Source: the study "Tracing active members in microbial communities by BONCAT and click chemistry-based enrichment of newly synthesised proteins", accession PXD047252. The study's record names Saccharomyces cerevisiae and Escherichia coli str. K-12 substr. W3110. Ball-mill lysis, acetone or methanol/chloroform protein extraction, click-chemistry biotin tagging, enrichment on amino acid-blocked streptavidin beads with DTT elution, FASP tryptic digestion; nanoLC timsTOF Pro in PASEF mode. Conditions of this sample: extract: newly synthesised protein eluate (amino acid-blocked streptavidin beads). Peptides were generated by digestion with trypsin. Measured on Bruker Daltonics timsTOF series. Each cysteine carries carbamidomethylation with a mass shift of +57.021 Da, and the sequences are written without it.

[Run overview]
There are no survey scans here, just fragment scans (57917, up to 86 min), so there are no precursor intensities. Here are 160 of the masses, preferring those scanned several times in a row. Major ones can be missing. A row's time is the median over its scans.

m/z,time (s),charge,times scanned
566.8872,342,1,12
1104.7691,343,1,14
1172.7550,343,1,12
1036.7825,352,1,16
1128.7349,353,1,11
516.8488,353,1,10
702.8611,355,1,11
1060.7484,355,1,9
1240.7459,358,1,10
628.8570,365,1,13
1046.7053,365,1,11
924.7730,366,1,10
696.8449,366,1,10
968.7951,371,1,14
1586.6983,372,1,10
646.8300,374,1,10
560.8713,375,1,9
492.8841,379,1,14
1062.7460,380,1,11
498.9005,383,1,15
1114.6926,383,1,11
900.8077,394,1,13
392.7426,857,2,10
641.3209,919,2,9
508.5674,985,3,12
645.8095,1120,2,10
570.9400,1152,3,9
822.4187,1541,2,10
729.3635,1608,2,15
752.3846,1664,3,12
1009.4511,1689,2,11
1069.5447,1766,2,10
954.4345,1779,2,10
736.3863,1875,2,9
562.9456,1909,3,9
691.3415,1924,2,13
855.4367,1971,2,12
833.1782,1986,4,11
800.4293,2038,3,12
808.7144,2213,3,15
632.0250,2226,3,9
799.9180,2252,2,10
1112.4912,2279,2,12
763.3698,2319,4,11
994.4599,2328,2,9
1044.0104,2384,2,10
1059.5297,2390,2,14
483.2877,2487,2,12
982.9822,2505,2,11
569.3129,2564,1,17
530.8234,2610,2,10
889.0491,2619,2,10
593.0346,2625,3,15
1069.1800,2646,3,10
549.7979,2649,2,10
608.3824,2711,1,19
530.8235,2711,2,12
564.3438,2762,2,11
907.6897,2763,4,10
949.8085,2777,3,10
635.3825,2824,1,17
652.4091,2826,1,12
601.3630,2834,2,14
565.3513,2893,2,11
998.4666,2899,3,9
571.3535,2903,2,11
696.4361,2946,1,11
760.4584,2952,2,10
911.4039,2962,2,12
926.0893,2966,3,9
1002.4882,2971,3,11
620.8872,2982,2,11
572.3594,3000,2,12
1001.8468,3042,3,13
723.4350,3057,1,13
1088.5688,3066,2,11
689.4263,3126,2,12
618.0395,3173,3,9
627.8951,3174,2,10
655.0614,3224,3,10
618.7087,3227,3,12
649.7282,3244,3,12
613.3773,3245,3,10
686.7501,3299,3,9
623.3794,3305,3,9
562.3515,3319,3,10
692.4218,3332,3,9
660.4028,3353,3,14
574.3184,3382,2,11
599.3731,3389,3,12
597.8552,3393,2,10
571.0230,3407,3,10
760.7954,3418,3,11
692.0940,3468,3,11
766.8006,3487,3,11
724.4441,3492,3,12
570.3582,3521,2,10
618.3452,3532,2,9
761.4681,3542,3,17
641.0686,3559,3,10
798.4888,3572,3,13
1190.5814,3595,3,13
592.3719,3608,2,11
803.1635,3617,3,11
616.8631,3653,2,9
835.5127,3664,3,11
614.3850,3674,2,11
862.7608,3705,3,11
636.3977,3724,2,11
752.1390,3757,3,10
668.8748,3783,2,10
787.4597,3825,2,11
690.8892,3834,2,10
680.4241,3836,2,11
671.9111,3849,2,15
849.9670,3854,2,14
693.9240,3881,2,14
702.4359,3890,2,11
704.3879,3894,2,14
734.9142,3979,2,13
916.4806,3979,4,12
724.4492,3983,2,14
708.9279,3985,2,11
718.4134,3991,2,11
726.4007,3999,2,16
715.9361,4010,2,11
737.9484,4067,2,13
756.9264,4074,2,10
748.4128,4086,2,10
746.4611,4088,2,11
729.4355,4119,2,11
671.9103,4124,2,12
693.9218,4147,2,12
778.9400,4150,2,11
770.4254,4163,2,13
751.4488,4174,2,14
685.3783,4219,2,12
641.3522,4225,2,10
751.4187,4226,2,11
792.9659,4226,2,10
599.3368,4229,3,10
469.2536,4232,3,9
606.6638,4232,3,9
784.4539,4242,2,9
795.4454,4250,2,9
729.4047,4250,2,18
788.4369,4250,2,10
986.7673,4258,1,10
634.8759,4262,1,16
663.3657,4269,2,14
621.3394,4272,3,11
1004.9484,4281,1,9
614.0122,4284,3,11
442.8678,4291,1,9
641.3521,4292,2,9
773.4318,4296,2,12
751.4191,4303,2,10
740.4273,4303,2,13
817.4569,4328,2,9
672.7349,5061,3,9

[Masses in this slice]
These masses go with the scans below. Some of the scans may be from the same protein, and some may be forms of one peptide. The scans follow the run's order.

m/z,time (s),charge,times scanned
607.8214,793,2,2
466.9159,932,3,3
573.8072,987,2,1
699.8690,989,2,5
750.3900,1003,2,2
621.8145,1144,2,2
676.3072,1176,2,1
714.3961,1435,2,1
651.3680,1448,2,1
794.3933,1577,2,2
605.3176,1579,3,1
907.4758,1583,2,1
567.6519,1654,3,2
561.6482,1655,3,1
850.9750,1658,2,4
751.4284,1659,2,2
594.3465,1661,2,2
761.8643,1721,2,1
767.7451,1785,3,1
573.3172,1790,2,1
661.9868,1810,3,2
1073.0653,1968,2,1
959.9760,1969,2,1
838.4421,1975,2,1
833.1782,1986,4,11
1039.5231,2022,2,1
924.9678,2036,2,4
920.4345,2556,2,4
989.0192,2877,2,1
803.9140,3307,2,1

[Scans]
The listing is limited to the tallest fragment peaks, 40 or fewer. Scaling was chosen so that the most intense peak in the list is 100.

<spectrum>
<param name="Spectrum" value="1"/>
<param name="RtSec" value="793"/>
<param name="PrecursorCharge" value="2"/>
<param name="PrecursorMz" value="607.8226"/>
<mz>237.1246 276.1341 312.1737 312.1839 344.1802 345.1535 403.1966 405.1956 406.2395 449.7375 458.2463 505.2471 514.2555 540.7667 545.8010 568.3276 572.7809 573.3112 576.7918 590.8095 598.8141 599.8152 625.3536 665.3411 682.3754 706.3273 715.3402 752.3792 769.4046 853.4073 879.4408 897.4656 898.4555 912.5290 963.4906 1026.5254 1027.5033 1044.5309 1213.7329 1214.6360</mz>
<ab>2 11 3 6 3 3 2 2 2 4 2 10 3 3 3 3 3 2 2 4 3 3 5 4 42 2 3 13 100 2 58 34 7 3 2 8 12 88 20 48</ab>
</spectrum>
Fragment ions:
769.4046  y7
1044.5309  y9
879.4408  y8-H2O
1214.6360  prec
682.3754  y6
897.4656  y8
752.3792  y7-NH3
1027.5033  y9-NH3
276.1341  internal FQ
1026.5254  y9-H2O
625.3536  y5
665.3411  y6-NH3
598.8141  prec-H2O^2
312.1737  y2
568.3276  y4
514.2555  y9-NH3^2
Ranking:
1. AVFQSGGKQHR, probability 0.99
Source protein: Large ribosomal subunit protein bL21 (rplU, P0AG49)

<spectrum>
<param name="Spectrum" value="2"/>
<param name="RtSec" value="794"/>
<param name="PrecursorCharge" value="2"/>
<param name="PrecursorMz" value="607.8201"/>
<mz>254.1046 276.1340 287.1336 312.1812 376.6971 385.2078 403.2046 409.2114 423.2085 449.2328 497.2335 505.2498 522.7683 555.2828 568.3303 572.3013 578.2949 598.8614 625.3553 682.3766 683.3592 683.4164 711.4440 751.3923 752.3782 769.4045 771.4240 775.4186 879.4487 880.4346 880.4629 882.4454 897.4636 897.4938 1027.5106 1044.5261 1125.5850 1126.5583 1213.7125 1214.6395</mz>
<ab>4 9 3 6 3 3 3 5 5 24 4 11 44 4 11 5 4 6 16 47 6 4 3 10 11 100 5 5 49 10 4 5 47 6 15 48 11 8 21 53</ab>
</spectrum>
The same precursor as scan 1 and at about the same time. The peaks in common include scan 1's y2, y4, y5, y6, y7, y8 and y9.
Fragment ions:
769.4045  y7
1214.6395  prec
879.4487  y8-H2O
1044.5261  y9
682.3766  y6
897.4636  y8
522.7683  y9^2
449.2328  y8^2
625.3553  y5
1027.5106  y9-NH3
568.3303  y4
1125.5850  y10-H2O
752.3782  y7-NH3
751.3923  y7-H2O
880.4346  y8-NH3
276.1340  internal FQ
1126.5583  y10-NH3
312.1812  y2
423.2085  y3-NH3
572.3013  y10^2
775.4186  b8
376.6971  y7-NH3^2
385.2078  y7^2
Ranking:
1. AVFQSGGKQHR, probability 0.99
Source protein: Large ribosomal subunit protein bL21 (rplU, P0AG49)

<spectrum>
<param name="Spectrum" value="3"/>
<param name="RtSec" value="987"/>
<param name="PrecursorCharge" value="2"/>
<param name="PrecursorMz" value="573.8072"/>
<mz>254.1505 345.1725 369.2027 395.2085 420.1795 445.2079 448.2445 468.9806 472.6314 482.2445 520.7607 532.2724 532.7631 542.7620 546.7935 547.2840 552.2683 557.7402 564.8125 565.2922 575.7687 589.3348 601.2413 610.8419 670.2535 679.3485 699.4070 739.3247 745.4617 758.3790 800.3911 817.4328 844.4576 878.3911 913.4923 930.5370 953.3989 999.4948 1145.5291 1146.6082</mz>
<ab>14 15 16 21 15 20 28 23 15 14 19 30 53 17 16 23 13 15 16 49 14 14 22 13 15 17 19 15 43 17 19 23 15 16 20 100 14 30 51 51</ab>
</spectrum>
Fragment ions:
930.5370  y8
1146.6082  prec
565.2922  prec-NH3^2
745.4617  y6
913.4923  y8-NH3
758.3790  b7
564.8125  prec-H2O^2
Ranking:
1. SEGQTVRLEK, probability 0.50
Source protein: Large ribosomal subunit protein bL21 (rplU, P0AG49), if the peptide is right

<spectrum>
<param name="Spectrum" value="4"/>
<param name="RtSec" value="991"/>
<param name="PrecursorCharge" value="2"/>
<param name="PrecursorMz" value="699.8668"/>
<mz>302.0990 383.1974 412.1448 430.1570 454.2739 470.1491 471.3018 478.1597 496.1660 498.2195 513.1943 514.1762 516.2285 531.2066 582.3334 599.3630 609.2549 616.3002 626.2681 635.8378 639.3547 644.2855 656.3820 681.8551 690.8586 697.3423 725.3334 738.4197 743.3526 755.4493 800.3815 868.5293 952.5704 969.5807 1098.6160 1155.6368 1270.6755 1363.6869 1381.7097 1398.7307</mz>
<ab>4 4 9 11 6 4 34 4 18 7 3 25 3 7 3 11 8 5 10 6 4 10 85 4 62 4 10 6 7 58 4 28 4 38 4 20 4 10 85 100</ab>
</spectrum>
Fragment ions:
1398.7307  prec
656.3820  y6
690.8586  prec-H2O^2
755.4493  y7
969.5807  y9
471.3018  y4
868.5293  y8
514.1762  b5-NH3
1155.6368  y11
430.1570  b4
599.3630  y5
725.3334  b7-H2O
644.2855  b6
626.2681  b6-H2O
412.1448  b4-H2O
743.3526  b7
531.2066  b5
635.8378  y12^2
738.4197  y7-NH3
454.2739  y4-NH3
639.3547  y6-NH3
1270.6755  y12
952.5704  y9-NH3
302.0990  internal DGE
1098.6160  y10
800.3815  b8
513.1943  b5-H2O
582.3334  y5-NH3
Ranking:
1. QDGETLVGQPAKR, probability 0.99
Source protein: Chaperone protein DnaK (dnaK, P0A6Z0)

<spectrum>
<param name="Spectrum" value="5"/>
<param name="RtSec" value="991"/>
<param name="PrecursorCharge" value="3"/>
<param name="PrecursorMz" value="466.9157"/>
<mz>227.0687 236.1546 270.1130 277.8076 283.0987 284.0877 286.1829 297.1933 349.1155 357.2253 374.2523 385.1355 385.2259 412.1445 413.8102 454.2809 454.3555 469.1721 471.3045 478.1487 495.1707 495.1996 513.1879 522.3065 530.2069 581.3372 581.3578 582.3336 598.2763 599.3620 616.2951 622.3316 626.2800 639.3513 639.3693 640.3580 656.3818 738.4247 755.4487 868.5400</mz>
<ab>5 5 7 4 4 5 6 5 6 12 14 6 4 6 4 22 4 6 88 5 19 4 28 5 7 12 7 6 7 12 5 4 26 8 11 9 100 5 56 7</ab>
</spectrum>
Same neutral mass as scan 4, at another charge and at about the same time. The peaks in common include that scan's y4, y5, y6, y7 and y8.
Fragment ions:
656.3818  y6
471.3045  y4
755.4487  y7
513.1879  b5-H2O
626.2800  b6-H2O
454.2809  y4-NH3
374.2523  y3
357.2253  y3-NH3
599.3620  y5
639.3513  y6-NH3
868.5400  y8
412.1445  b4-H2O
582.3336  y5-NH3
286.1829  y2-NH3
738.4247  y7-NH3
236.1546  y4^2
284.0877  b3-NH3
227.0687  b2-NH3
297.1933  internal PAK
283.0987  b3-H2O
Ranking:
1. QDGETLVGQPAKR, probability 0.99
Source protein: Chaperone protein DnaK (dnaK, P0A6Z0)

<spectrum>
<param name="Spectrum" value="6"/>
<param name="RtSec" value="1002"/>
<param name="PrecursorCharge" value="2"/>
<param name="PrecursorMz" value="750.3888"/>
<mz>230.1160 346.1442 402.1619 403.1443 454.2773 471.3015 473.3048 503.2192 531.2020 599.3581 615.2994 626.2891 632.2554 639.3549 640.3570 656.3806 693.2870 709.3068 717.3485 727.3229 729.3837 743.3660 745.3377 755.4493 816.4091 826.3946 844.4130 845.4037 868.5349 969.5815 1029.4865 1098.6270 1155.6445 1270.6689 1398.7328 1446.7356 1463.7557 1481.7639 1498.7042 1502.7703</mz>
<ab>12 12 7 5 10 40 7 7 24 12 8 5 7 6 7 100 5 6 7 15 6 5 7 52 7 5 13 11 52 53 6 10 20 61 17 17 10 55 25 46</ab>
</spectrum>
Compared with scan 5, this peptide measures about 101.04 Da heavier. The peaks in common include that scan's y4, y5, y6, y7 and y8.
Fragment ions:
656.3806  y6
1270.6689  y12
969.5815  y9
755.4493  y7
868.5349  y8
471.3015  y4
531.2020  b5
1155.6445  y11
1398.7328  y13
727.3229  b7-H2O
844.4130  b8
230.1160  b2
599.3581  y5
1098.6270  y10
454.2773  y4-NH3
402.1619  b4
632.2554  b6
745.3377  b7
816.4091  a8
639.3549  y6-NH3
1029.4865  b10
826.3946  b8-H2O
403.1443  internal DGET
Ranking:
1. TQDGETLVGQPAKR, probability 0.99
Source protein: Chaperone protein DnaK (dnaK, P0A6Z0)

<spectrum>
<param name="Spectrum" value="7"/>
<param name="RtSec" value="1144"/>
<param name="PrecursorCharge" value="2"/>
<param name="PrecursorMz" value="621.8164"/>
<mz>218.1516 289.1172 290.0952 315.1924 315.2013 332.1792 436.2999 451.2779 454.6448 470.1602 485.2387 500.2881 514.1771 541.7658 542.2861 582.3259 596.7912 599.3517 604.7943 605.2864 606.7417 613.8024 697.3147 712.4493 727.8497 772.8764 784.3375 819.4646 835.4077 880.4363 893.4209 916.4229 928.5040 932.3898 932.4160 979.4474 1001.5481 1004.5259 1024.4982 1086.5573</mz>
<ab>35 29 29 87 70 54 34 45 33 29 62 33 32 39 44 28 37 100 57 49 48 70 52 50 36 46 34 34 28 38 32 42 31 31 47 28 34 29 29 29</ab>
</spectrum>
Compared with scan 4, the neutral mass is about 156.10 Da lighter. Moved by the same mass: scan 4's y4 to 315.2013 (y3 here), y6 to 500.2881 (y5 here), y7 to 599.3517 (y6 here).
Fragment ions:
599.3517  y6
315.2013  y3
712.4493  y7
218.1516  y2
500.2881  y5
514.1771  b5-NH3
582.3259  y6-NH3
Ranking:
1. QDGETLVGQPAK, probability 0.80
Source protein: Chaperone protein DnaK (dnaK, P0A6Z0), if the peptide is right

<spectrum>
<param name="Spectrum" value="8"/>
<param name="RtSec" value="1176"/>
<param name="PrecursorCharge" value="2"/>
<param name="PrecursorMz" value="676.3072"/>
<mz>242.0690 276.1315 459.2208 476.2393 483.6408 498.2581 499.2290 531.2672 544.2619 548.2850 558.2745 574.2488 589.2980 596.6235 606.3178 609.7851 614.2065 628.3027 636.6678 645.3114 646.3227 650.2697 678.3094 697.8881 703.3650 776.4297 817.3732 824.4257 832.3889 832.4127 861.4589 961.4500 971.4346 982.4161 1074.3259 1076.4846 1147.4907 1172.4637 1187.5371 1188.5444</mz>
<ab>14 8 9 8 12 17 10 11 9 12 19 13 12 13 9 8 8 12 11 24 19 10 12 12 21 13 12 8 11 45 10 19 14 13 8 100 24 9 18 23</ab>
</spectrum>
Fragment ions:
1076.4846  y9
832.4127  y7
1147.4907  b9
703.3650  y6
961.4500  y8
574.2488  b9^2
459.2208  y4-NH3
276.1315  b2
476.2393  y4
Ranking:
1. FQDEEVQRDVS, probability 0.99
Source protein: Chaperone protein DnaK (dnaK, P0A6Z0)

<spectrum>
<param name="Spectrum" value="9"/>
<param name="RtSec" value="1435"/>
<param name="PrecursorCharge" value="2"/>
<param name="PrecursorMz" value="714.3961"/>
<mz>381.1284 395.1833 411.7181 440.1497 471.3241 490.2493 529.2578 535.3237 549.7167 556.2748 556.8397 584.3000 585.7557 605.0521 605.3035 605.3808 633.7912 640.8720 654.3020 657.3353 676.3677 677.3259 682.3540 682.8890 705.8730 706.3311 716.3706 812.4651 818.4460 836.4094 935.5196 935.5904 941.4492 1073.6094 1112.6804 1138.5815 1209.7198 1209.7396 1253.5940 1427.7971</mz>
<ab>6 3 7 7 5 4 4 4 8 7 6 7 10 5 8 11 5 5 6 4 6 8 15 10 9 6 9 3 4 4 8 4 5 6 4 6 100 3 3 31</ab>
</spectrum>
Fragment ions:
1209.7198  y11
1427.7971  prec
705.8730  prec-NH3^2
556.8397  y10^2
640.8720  y12^2
941.4492  b9
1112.6804  y10
Ranking:
1. M[+15.9949]APPQISAEVLKK, probability 0.35
Source protein: Chaperone protein DnaK (dnaK, P0A6Z0), if the peptide is right

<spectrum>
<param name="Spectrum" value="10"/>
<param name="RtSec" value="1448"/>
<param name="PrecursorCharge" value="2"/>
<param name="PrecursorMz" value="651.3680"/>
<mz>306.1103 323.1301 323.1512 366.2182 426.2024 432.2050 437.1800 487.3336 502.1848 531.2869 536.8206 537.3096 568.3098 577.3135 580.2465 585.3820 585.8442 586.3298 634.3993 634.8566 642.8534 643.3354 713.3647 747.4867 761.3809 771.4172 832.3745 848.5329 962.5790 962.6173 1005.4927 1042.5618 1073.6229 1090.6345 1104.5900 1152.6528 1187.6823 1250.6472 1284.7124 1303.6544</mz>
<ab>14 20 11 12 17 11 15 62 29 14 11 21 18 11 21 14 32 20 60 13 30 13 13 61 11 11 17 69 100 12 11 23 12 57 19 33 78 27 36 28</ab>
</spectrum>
Fragment ions:
962.5790  y8
1187.6823  y10
848.5329  y7
487.3336  y4
747.4867  y6
634.3993  y5
1090.6345  y9
642.8534  prec-NH3^2
537.3096  y9-NH3^2
323.1301  b3-NH3
437.1800  b4-NH3
536.8206  y9-H2O^2
Ranking:
1. NPQNTLFAIKR, probability 0.99
Source protein: Chaperone protein DnaK (dnaK, P0A6Z0)

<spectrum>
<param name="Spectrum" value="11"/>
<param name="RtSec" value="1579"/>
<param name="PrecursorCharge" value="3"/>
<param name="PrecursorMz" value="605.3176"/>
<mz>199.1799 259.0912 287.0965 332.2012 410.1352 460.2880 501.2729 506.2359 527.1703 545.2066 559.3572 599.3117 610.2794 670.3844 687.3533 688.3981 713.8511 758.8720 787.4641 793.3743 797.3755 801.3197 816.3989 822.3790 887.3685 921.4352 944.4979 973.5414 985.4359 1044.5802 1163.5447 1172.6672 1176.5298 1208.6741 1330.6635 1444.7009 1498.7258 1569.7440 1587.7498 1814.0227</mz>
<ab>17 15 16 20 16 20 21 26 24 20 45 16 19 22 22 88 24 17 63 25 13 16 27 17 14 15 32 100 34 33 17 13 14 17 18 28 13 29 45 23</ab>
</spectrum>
Fragment ions:
973.5414  y8
688.3981  y6
787.4641  y7
559.3572  y5
1587.7498  y15
1044.5802  y9
1569.7440  y15-H2O
670.3844  y6-H2O
460.2880  y4
1330.6635  y12
199.1799  a2
758.8720  y14^2
599.3117  prec-H2O^3
287.0965  internal DNG
1498.7258  y14-H2O
Ranking:
1. IIAADNGDAWVEVKGQK, probability 0.99
Source protein: Chaperone protein DnaK (dnaK, P0A6Z0)

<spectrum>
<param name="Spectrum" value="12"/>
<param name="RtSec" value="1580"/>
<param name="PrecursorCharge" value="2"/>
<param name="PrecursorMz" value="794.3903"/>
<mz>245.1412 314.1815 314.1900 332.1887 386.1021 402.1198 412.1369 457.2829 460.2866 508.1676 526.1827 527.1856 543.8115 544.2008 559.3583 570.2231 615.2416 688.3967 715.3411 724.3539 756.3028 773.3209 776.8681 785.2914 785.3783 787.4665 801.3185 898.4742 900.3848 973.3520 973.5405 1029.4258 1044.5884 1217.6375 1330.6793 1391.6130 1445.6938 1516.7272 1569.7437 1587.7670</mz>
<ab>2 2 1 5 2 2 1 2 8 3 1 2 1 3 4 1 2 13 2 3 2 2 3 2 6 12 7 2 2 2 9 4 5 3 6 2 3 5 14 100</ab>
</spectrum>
Compared with scan 11, this peptide measures about 226.16 Da lighter. Shared peaks include scan 11's y4, y5, y6, y7, y8, y9 and y12.
Fragment ions:
1587.7670  prec
688.3967  y6
787.4665  y7
973.5405  y8
460.2866  y4
801.3185  b8
1330.6793  y12
785.3783  prec-H2O^2
1044.5884  y9
332.1887  y3
1516.7272  y14
559.3583  y5
1029.4258  b10
1445.6938  y13
544.2008  b6
314.1815  y3-H2O
773.3209  a8
900.3848  b9
615.2416  b7
526.1827  b6-H2O
Ranking:
1. AADNGDAWVEVKGQK, probability 0.99
Source protein: Chaperone protein DnaK (dnaK, P0A6Z0)

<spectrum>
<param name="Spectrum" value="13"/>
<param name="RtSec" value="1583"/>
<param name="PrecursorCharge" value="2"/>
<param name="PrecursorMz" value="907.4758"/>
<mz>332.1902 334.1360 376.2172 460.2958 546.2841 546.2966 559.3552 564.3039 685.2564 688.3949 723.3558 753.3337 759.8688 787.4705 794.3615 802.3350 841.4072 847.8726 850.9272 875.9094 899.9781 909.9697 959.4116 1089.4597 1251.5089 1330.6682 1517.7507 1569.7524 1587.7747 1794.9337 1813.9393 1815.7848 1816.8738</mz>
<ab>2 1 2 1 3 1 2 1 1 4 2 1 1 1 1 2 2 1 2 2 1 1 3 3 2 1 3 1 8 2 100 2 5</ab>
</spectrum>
Same neutral mass as scan 11, at another charge and at about the same time. The peaks in common include that scan's y4, y5, y6, y7, y12 and y15.
Fragment ions:
1813.9393  prec
1587.7747  y15
688.3949  y6
850.9272  y16^2
841.4072  b9
723.3558  y13^2
332.1902  y3
559.3552  y5
460.2958  y4
787.4705  y7
1569.7524  y15-H2O
753.3337  b8-NH3
1330.6682  y12
Ranking:
1. IIAADNGDAWVEVKGQK, probability 0.99
Source protein: Chaperone protein DnaK (dnaK, P0A6Z0)

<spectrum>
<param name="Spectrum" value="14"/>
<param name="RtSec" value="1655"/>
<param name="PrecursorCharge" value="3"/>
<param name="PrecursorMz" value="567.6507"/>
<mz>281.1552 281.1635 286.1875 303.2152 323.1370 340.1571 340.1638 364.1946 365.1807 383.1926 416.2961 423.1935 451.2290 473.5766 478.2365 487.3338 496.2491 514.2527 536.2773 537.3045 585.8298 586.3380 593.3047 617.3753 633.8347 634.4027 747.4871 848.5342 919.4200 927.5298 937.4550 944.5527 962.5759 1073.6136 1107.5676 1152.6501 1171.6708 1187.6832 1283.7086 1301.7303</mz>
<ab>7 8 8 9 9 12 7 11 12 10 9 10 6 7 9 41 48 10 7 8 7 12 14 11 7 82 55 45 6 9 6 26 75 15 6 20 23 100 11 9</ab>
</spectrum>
Against scan 10, the neutral mass is about 399.21 Da heavier. Recurring here: scan 10's y4, y5, y6, y7, y8 and y10.
Fragment ions:
1187.6832  y10
634.4027  y5
962.5759  y8
747.4871  y6
496.2491  b5-H2O
848.5342  y7
487.3338  y4
1073.6136  y9-NH3
593.3047  b6-H2O
1283.7086  y11-H2O
617.3753  y5-NH3
383.1926  b4-NH3
416.2961  y3
1301.7303  y11
303.2152  y2
281.1635  b3-H2O
286.1875  y2-NH3
537.3045  y9-NH3^2
340.1638  internal NPQ
585.8298  y10-NH3^2
Ranking:
1. QAVTNPQNTLFAIKR, probability 0.99
Source protein: Chaperone protein DnaK (dnaK, P0A6Z0)

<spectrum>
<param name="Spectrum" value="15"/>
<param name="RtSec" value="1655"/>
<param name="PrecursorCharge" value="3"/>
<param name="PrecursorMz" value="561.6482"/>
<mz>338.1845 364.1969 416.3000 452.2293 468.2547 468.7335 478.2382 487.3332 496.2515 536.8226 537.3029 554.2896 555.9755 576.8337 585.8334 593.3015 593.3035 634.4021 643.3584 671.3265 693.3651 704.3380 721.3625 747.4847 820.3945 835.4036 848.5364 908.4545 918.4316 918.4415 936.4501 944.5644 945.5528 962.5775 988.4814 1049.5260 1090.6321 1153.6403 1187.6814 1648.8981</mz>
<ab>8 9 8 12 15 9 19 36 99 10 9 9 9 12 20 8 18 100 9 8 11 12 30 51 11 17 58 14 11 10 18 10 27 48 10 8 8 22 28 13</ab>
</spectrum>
Relative to scan 14, the neutral mass is about 18.01 Da lighter. Recurring here: scan 14's y3, y4, y5, y6, y7, y8 and y10.
Fragment ions:
634.4021  y5
496.2515  b5
848.5364  y7
747.4847  y6
962.5775  y8
487.3332  y4
721.3625  b7
1187.6814  y10
945.5528  y8-NH3
585.8334  y10-NH3^2
478.2382  b5-H2O
593.3035  b6
936.4501  b9
835.4036  b8
468.2547  a5
908.4545  a9
704.3380  b7-NH3
693.3651  a7
944.5644  y8-H2O
918.4415  b9-H2O
536.8226  y9-H2O^2
555.9755  prec-NH3^3
364.1969  b4-H2O
537.3029  y9-NH3^2
554.2896  internal PQNTL
1049.5260  b10
416.3000  y3
1090.6321  y9
Ranking:
1. QAVT[-18.0106]NPQNTLFAIKR, probability 0.85
Source protein: Chaperone protein DnaK (dnaK, P0A6Z0)

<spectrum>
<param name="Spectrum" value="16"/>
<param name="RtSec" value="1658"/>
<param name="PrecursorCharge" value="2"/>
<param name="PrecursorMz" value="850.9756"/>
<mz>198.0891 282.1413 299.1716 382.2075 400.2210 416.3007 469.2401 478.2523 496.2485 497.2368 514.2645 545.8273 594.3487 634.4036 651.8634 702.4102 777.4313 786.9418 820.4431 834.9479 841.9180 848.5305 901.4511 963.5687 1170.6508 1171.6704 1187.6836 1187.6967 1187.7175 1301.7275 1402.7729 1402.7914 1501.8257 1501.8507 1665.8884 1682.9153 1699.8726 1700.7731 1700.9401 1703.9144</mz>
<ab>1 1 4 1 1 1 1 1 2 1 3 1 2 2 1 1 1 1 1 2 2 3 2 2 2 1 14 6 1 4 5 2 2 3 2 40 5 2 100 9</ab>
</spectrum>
Same neutral mass as scan 14, in a different charge state and at about the same time. Shared peaks include that scan's y3, y5, y7, y10 and y11.
Fragment ions:
1700.9401  prec
1187.6836  y10
1402.7729  y12
299.1716  b3
1301.7275  y11
514.2645  b5
1501.8507  y13
848.5305  y7
594.3487  y10^2
1170.6508  y10-NH3
496.2485  b5-H2O
634.4036  y5
400.2210  b4
382.2075  b4-H2O
497.2368  b5-NH3
416.3007  y3
786.9418  y14^2
545.8273  y9^2
282.1413  b3-NH3
Ranking:
1. QAVTNPQNTLFAIKR, probability 0.99
Source protein: Chaperone protein DnaK (dnaK, P0A6Z0)

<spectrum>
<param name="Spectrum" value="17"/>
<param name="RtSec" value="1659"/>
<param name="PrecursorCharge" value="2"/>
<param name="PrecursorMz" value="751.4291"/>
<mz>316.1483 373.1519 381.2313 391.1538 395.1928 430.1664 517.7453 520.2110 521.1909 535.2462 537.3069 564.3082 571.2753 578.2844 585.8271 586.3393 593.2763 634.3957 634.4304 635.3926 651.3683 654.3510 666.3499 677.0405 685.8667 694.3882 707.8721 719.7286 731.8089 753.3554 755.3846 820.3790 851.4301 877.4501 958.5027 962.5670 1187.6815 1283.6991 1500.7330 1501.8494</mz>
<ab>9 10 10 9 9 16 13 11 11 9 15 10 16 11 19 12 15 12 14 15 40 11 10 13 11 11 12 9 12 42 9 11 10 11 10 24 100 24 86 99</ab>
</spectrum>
Compared with scan 14, this peptide measures about 199.09 Da lighter. Shared peaks include scan 14's y5, y8 and y10.
Fragment ions:
1187.6815  y10
1501.8494  prec
651.3683  y11^2
962.5670  y8
1283.6991  y11-H2O
585.8271  y10-NH3^2
537.3069  y9-NH3^2
634.3957  y5
851.4301  b8-NH3
395.1928  b4-NH3
Ranking:
1. VTNPQNTLFAIKR, probability 0.65
Source protein: Chaperone protein DnaK (dnaK, P0A6Z0), if the peptide is right

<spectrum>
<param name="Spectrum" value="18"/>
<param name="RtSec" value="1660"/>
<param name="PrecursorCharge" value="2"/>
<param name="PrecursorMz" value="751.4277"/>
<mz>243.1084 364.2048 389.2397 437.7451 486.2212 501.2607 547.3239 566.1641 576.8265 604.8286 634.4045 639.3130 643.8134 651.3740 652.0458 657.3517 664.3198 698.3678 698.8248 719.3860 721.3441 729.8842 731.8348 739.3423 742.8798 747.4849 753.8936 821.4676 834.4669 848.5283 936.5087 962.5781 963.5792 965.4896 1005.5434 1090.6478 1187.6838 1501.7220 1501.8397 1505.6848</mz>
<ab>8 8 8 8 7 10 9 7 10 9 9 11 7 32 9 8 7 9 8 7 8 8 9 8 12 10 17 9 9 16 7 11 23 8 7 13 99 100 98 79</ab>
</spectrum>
Against scan 14, this peptide measures about 199.09 Da lighter. The peaks in common include that scan's y5, y6, y7, y8 and y10.
Fragment ions:
1187.6838  y10
1501.8397  prec
651.3740  y11^2
848.5283  y7
1090.6478  y9
962.5781  y8
747.4849  y6
634.4045  y5
Ranking:
1. VTNPQNTLFAIKR, probability 0.99
Source protein: Chaperone protein DnaK (dnaK, P0A6Z0)

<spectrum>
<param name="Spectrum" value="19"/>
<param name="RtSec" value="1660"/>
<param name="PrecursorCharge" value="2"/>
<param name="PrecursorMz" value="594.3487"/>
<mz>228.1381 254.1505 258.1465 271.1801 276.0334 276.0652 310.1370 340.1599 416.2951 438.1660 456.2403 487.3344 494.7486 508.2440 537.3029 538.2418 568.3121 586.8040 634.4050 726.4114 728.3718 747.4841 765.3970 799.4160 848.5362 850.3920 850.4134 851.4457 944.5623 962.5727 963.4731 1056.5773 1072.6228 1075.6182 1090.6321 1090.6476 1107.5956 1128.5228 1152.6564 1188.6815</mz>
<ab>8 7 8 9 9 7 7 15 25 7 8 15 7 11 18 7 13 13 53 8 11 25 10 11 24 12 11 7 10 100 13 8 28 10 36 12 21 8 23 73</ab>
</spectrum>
Compared with scan 10, this peptide measures about 114.04 Da lighter. The peaks in common include that scan's y4, y5, y6, y7, y8 and y9.
Fragment ions:
962.5727  y8
634.4050  y5
1090.6321  y9
1072.6228  y9-H2O
416.2951  y3
747.4841  y6
848.5362  y7
537.3029  y9-NH3^2
340.1599  b3
487.3344  y4
944.5623  y8-H2O
Ranking:
1. PQNTLFAIKR, probability 0.99
Source protein: Chaperone protein DnaK (dnaK, P0A6Z0)

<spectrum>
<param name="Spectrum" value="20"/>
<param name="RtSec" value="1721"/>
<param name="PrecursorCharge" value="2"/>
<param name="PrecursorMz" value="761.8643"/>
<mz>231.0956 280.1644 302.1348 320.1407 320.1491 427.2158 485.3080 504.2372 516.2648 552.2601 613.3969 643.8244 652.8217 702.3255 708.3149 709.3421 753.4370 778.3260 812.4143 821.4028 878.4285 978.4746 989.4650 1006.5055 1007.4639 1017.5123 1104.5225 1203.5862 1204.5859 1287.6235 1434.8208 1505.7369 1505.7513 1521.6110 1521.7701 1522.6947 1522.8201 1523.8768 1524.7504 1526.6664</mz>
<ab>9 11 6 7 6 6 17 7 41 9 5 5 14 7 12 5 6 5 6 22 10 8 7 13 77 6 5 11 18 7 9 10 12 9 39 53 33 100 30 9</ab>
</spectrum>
Fragment ions:
1007.4639  b9
516.2648  y5
821.4028  b7
652.8217  b12^2
708.3149  b6
1203.5862  b11
878.4285  b8
978.4746  y9
504.2372  b9^2
702.3255  y7
989.4650  b9-H2O
320.1491  y3
427.2158  internal EPVT
302.1348  y3-H2O
1104.5225  b10
Ranking:
1. KTAEDYLGEPVTEA, probability 0.99
Source protein: Chaperone protein DnaK (dnaK, P0A6Z0)

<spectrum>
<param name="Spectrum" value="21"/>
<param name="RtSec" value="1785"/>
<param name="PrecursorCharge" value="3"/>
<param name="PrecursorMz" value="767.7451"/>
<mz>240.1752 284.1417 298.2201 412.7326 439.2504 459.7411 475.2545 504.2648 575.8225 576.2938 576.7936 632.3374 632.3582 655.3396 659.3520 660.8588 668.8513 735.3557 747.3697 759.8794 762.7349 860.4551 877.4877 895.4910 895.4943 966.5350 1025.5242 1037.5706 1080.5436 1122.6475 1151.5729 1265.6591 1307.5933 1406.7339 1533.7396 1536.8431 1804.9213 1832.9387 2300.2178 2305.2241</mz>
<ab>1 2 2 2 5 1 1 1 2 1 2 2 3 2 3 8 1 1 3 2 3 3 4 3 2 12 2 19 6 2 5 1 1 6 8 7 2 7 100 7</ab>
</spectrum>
Fragment ions:
1037.5706  b10
966.5350  b9
1536.8431  b15-H2O
1080.5436  y10
1406.7339  y14
439.2504  b8-H2O^2
1151.5729  y11
877.4877  b8-H2O
747.3697  y7
860.4551  y8
659.3520  y13-H2O^2
895.4943  b8
412.7326  b7^2
576.7936  y11^2+i
575.8225  b11^2
632.3374  y6
1804.9213  y18
475.2545  b9-NH3^2
576.2938  y11^2
Ranking:
1. RIINEPTAAALAYGLDKGTGNR, probability 0.90
Source protein: Chaperone protein DnaK (dnaK, P0A6Z0)

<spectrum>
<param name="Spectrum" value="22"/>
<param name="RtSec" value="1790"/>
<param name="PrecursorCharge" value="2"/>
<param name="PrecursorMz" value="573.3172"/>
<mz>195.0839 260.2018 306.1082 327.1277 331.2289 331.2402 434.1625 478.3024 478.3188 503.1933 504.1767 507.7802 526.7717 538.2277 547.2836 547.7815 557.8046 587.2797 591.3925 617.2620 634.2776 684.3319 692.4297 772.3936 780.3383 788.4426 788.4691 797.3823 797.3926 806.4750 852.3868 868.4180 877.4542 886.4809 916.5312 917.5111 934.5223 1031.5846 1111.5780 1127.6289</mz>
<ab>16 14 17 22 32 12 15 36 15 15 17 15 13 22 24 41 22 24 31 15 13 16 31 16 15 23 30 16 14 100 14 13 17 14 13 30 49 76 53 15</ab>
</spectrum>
Relative to scan 10, this peptide measures about 156.10 Da lighter. Shifted by that mass: that scan's y4 to 331.2289 (y3 here), y5 to 478.3024 (y4 here), y6 to 591.3925 (y5 here), y7 to 692.4297 (y6 here), y8 to 806.4750 (y7 here).
Fragment ions:
806.4750  y7
1031.5846  y9
934.5223  y8
478.3024  y4
331.2289  y3
591.3925  y5
692.4297  y6
788.4691  y7-H2O
917.5111  y8-NH3
538.2277  b5-NH3
507.7802  y9-NH3^2
797.3926  b7-H2O
260.2018  y2
868.4180  b8-H2O
916.5312  y8-H2O
Ranking:
1. NPQNTLFAIK, probability 0.99
Source protein: Chaperone protein DnaK (dnaK, P0A6Z0)

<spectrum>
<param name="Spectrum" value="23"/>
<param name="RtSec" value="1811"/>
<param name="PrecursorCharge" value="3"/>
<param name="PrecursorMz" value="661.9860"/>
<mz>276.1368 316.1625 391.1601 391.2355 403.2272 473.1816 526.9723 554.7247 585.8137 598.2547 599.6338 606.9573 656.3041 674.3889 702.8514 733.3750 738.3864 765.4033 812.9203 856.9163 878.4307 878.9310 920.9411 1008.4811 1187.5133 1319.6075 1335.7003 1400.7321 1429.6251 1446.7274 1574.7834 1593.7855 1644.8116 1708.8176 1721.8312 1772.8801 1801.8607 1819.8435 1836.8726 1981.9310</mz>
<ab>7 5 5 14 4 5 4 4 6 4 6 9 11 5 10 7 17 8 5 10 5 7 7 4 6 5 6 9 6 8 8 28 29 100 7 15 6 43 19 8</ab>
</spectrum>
Against scan 8, this peptide measures about 632.34 Da heavier. The peaks in common include scan 8's b2. Shifted by that mass: that scan's y6 to 1335.7003 (y11 here), y8 to 1593.7855 (y13 here), y9 to 1708.8176 (y14 here).
Fragment ions:
1708.8176  y14
1819.8435  b15-H2O
1644.8116  y14-CH4SO
1593.7855  y13
1836.8726  y15
738.3864  y6
1772.8801  y15-CH4SO
391.2355  y3
656.3041  prec-NH3^3
1446.7274  y12-H2O
276.1368  b2
1335.7003  y11
674.3889  y6-CH4SO
391.1601  b3
Ranking:
1. FQDEEVQRDVSIM[+15.9949]PFK, probability 0.90
Source protein: Chaperone protein DnaK (dnaK, P0A6Z0)

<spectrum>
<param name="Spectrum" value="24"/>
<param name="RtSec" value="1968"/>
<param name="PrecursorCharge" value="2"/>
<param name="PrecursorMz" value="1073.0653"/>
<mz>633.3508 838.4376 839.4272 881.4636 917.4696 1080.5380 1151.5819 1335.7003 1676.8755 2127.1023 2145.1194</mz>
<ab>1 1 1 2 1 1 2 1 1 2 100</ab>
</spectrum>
Relative to scan 21, the neutral mass is about 156.10 Da lighter. Shared peaks include that scan's y10 and y11. Moved by the same mass: that scan's b10 to 881.4636 (b9 here).
Fragment ions:
2145.1194  prec
881.4636  b9
1151.5819  y11
838.4376  y17^2
1080.5380  y10
917.4696  y9
1335.7003  y13
Ranking:
1. IINEPTAAALAYGLDKGTGNR, probability 0.90
Source protein: Chaperone protein DnaK (dnaK, P0A6Z0)

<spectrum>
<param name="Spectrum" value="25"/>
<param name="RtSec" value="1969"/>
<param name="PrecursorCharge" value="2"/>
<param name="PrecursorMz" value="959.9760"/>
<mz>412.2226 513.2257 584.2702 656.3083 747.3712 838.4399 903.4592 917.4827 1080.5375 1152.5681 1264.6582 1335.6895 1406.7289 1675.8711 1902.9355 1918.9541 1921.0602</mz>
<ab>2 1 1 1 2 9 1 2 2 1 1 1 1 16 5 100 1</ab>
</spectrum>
Against scan 24, the neutral mass is about 226.18 Da lighter. Recurring here: scan 24's y9, y10, y13 and y17^2.
Fragment ions:
1918.9541  prec
1675.8711  y17
838.4399  y17^2
1080.5375  y10
917.4827  y9
747.3712  y7
584.2702  b6
1406.7289  y14
513.2257  b5
1335.6895  y13
1264.6582  y12
Ranking:
1. NEPTAAALAYGLDKGTGNR, probability 0.90
Source protein: Chaperone protein DnaK (dnaK, P0A6Z0)

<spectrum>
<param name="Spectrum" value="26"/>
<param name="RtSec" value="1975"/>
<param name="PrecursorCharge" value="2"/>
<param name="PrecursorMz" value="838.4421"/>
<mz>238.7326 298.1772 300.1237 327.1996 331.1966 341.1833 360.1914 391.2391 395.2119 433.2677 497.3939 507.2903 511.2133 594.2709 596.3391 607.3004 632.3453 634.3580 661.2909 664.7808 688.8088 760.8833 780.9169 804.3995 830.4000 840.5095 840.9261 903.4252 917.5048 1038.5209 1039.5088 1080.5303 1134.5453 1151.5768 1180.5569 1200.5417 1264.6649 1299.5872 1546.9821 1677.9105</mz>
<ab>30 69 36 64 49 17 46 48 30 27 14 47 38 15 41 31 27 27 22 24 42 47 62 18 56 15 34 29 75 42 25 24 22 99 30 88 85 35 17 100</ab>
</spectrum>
Against scan 21, this peptide measures about 625.34 Da lighter. The peaks in common include that scan's y6, y10 and y11. Moved by the same mass: scan 21's b9 to 341.1833 (b4 here).
Fragment ions:
1151.5768  y11
1264.6649  y12
327.1996  internal AAAL
780.9169  y16-H2O^2
507.2903  b6-H2O
596.3391  b7
632.3453  y6
1080.5303  y10
1134.5453  y11-NH3
341.1833  b4
Ranking:
1. PTAAALAYGLDKGTGNR, probability 0.90
Source protein: Chaperone protein DnaK (dnaK, P0A6Z0)

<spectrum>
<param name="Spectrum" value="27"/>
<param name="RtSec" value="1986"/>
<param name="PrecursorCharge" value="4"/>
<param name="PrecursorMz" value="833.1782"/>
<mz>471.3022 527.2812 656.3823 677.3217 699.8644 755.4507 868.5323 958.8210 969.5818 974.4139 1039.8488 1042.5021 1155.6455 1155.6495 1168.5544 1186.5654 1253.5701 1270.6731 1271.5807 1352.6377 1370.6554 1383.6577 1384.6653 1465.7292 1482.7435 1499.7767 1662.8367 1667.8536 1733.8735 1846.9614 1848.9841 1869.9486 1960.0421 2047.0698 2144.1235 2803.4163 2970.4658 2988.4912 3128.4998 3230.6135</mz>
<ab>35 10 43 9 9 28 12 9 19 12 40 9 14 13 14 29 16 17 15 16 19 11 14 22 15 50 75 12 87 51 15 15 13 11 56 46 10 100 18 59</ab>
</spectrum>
Against scan 6, this peptide measures about 1829.92 Da heavier. Recurring here: scan 6's y4, y6, y7, y8, y9, y11 and y12.
Fragment ions:
2988.4912  y28
1733.8735  y16
1662.8367  y15
3230.6135  y30
2144.1235  y20
1846.9614  y17
1499.7767  y14
2803.4163  y26
656.3823  y6
1039.8488  y29^3
471.3022  y4
1186.5654  b11
755.4507  y7
1465.7292  b14-H2O
1370.6554  b13
969.5818  y9
1270.6731  y12
1352.6377  b13-H2O
1482.7435  y14-NH3
1168.5544  b11-H2O
1155.6495  y11
1960.0421  y18
1667.8536  b16
868.5323  y8
2047.0698  y19
2970.4658  y28-H2O
527.2812  b5
699.8644  y13^2
958.8210  y27^3
677.3217  b13-NH3^2
Ranking:
1. VLENAEGDRTTPSIIAYTQDGETLVGQPAKR, probability 0.99
Source protein: Chaperone protein DnaK (dnaK, P0A6Z0)

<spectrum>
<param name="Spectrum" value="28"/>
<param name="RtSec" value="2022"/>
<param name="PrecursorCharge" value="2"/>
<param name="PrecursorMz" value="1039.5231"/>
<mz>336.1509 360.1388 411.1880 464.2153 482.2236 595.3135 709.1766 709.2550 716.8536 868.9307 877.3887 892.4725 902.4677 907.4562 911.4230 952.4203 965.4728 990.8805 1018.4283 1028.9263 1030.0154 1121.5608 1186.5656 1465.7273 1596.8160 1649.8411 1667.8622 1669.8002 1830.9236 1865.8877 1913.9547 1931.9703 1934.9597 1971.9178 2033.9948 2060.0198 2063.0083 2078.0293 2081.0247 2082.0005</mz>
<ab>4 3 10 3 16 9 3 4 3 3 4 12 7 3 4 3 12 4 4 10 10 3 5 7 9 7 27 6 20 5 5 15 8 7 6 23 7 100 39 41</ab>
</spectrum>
Against scan 27, the neutral mass is about 1251.65 Da lighter. The peaks in common include scan 27's b11 and b16. Moved by the same mass: that scan's y15 to 411.1880 (y3 here), y16 to 482.2236 (y4 here), y17 to 595.3135 (y5 here), y20 to 892.4725 (y8 here).
Fragment ions:
2078.0293  prec
1667.8622  b16
1830.9236  b17
482.2236  y4
1931.9703  b18
892.4725  y8
411.1880  y3
1596.8160  b15
595.3135  y5
1465.7273  b14-H2O
1649.8411  b16-H2O
1913.9547  b18-H2O
1865.8877  y17
1186.5656  b11
868.9307  y16^2
464.2153  y4-H2O
907.4562  b17-NH3^2
Ranking:
1. VLENAEGDRTTPSIIAYTQ, probability 0.90
Source protein: Chaperone protein DnaK (dnaK, P0A6Z0)

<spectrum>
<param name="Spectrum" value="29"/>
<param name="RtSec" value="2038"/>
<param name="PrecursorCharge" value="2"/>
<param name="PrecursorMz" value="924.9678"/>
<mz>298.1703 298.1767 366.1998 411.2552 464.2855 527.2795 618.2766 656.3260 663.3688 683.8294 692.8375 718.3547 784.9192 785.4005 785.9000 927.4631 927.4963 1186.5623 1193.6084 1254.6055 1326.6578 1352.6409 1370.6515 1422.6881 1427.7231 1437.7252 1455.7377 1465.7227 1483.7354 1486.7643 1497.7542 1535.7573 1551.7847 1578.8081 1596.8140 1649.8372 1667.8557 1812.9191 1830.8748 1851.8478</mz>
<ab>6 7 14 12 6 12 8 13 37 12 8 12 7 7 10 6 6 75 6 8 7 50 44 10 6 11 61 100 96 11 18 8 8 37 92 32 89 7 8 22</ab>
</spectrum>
Relative to scan 28, the neutral mass is about 229.11 Da lighter. Shared peaks include scan 28's b11, b15 and b16. Shifted by that mass: that scan's y5 to 366.1998 (y3 here), y8 to 663.3688 (y6 here).
Fragment ions:
1465.7227  b14-H2O
1483.7354  b14
1596.8140  b15
1667.8557  b16
1186.5623  b11
1455.7377  a14
1352.6409  b13-H2O
1370.6515  b13
663.3688  y6
1578.8081  b15-H2O
1649.8372  b16-H2O
366.1998  y3
656.3260  b6
527.2795  b5
411.2552  internal PSII
298.1767  internal PSI
1193.6084  y11
Ranking:
1. VLENAEGDRTTPSIIAY, probability 0.90
Source protein: Chaperone protein DnaK (dnaK, P0A6Z0)

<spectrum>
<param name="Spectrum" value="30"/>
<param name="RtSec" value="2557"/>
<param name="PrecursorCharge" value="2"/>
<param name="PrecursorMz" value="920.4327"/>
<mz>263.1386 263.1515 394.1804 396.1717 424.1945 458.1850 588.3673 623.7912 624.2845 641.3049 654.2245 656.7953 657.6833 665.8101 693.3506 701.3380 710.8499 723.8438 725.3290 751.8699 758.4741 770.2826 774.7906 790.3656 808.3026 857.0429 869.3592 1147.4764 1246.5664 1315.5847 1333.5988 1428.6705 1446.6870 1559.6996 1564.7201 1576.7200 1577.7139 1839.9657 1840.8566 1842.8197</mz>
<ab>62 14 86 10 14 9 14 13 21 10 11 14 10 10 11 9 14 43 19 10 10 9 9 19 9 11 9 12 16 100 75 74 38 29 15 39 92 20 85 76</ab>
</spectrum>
Fragment ions:
1315.5847  b11-H2O
1577.7139  b13
394.1804  y3
1333.5988  b11
1428.6705  b12-H2O
263.1386  y2
723.8438  b12^2
1446.6870  b12
1559.6996  b13-H2O
790.3656  y7-H2O
1246.5664  b10
1564.7201  y13
623.7912  b10^2
693.3506  y6
Ranking:
1. FQDEEVQRDVSIMPF, probability 0.85
Source protein: Chaperone protein DnaK (dnaK, P0A6Z0)

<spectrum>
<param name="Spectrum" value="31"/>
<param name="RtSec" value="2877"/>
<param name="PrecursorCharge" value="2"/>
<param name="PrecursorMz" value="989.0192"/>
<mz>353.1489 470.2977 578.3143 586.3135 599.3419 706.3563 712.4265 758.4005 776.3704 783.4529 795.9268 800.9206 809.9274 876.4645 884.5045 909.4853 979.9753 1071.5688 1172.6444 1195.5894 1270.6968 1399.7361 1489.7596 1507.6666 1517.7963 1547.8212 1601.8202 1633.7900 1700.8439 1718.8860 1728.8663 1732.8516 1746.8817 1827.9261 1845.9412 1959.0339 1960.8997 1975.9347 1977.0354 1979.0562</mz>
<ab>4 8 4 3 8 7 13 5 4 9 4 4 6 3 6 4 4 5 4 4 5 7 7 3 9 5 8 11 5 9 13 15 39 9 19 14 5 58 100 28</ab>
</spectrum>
Fragment ions:
1977.0354  prec
1746.8817  b16
1845.9412  b17
1728.8663  b16-H2O
712.4265  b6
1718.8860  a16
1827.9261  b17-H2O
783.4529  b7
470.2977  internal KLDI
599.3419  b5
1399.7361  b13
884.5045  b8
1270.6968  b12
578.3143  y5
800.9206  b15-NH3^2
586.3135  b11^2
Ranking:
1. LEKLDIATGETVEFAEVL, probability 0.99
Source protein: Large ribosomal subunit protein bL21 (rplU, P0AG49)

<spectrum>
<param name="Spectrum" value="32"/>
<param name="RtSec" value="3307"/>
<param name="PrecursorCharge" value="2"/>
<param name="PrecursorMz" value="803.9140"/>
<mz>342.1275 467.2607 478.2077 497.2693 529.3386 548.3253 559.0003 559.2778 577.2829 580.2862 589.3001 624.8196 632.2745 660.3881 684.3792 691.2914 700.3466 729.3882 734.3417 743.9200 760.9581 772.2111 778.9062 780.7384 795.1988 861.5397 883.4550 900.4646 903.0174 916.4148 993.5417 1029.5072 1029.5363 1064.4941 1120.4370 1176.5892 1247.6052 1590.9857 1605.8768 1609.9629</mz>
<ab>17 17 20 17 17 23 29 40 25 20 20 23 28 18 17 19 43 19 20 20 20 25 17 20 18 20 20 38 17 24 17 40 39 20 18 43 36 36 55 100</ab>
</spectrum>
Fragment ions:
1176.5892  b11
700.3466  b7
1029.5072  b10
900.4646  b9
1247.6052  b12
Ranking:
1. LDIATGETVEFAEVL, probability 0.70
Source protein: Large ribosomal subunit protein bL21 (rplU, P0AG49), if the peptide is right

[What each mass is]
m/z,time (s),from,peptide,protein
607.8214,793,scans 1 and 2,AVFQSGGKQHR,rplU
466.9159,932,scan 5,QDGETLVGQPAKR,dnaK
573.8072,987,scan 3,SEGQTVRLEK (uncertain),"rplU, if the peptide is right"
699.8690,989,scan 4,QDGETLVGQPAKR,dnaK
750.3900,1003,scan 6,TQDGETLVGQPAKR,dnaK
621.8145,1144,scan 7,QDGETLVGQPAK (uncertain),"dnaK, if the peptide is right"
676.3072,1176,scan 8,FQDEEVQRDVS,dnaK
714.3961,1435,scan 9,M[+15.9949]APPQISAEVLKK (only a guess),"dnaK, if the peptide is right"
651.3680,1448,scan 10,NPQNTLFAIKR,dnaK
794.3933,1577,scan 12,AADNGDAWVEVKGQK,dnaK
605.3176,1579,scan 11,IIAADNGDAWVEVKGQK,dnaK
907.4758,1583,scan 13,IIAADNGDAWVEVKGQK,dnaK
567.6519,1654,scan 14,QAVTNPQNTLFAIKR,dnaK
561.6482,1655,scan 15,QAVT[-18.0106]NPQNTLFAIKR,dnaK
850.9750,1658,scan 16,QAVTNPQNTLFAIKR,dnaK
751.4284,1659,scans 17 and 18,VTNPQNTLFAIKR,dnaK
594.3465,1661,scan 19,PQNTLFAIKR,dnaK
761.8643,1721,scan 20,KTAEDYLGEPVTEA,dnaK
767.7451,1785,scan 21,RIINEPTAAALAYGLDKGTGNR,dnaK
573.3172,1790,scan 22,NPQNTLFAIK,dnaK
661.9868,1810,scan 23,FQDEEVQRDVSIM[+15.9949]PFK,dnaK
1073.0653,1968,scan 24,IINEPTAAALAYGLDKGTGNR,dnaK
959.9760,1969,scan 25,NEPTAAALAYGLDKGTGNR,dnaK
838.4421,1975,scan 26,PTAAALAYGLDKGTGNR,dnaK
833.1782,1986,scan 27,VLENAEGDRTTPSIIAYTQDGETLVGQPAKR,dnaK
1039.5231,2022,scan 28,VLENAEGDRTTPSIIAYTQ,dnaK
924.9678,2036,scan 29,VLENAEGDRTTPSIIAY,dnaK
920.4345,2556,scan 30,FQDEEVQRDVSIMPF,dnaK
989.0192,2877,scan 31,LEKLDIATGETVEFAEVL,rplU
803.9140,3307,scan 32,LDIATGETVEFAEVL (uncertain),"rplU, if the peptide is right"

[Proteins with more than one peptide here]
- Scans 1, 2 and 31: 2 peptides of Large ribosomal subunit protein bL21 (rplU, P0AG49). These scans cover residues 3-13 and 22-39 of its 103 residues. Scans 3 and 32 may belong here too.
- Scans 4, 5, 6, 8, 10, 11, 12, 13, 14, 15, 16, 18, 19, 20, 21, 22, 23, 24, 25, 26, 27, 28, 29 and 30: 20 peptides of Chaperone protein DnaK (dnaK, P0A6Z0). These scans cover residues 26-71, 77-109, 125-138 and 167-188 of its 638 residues. Scans 7, 9 and 17 may belong here too.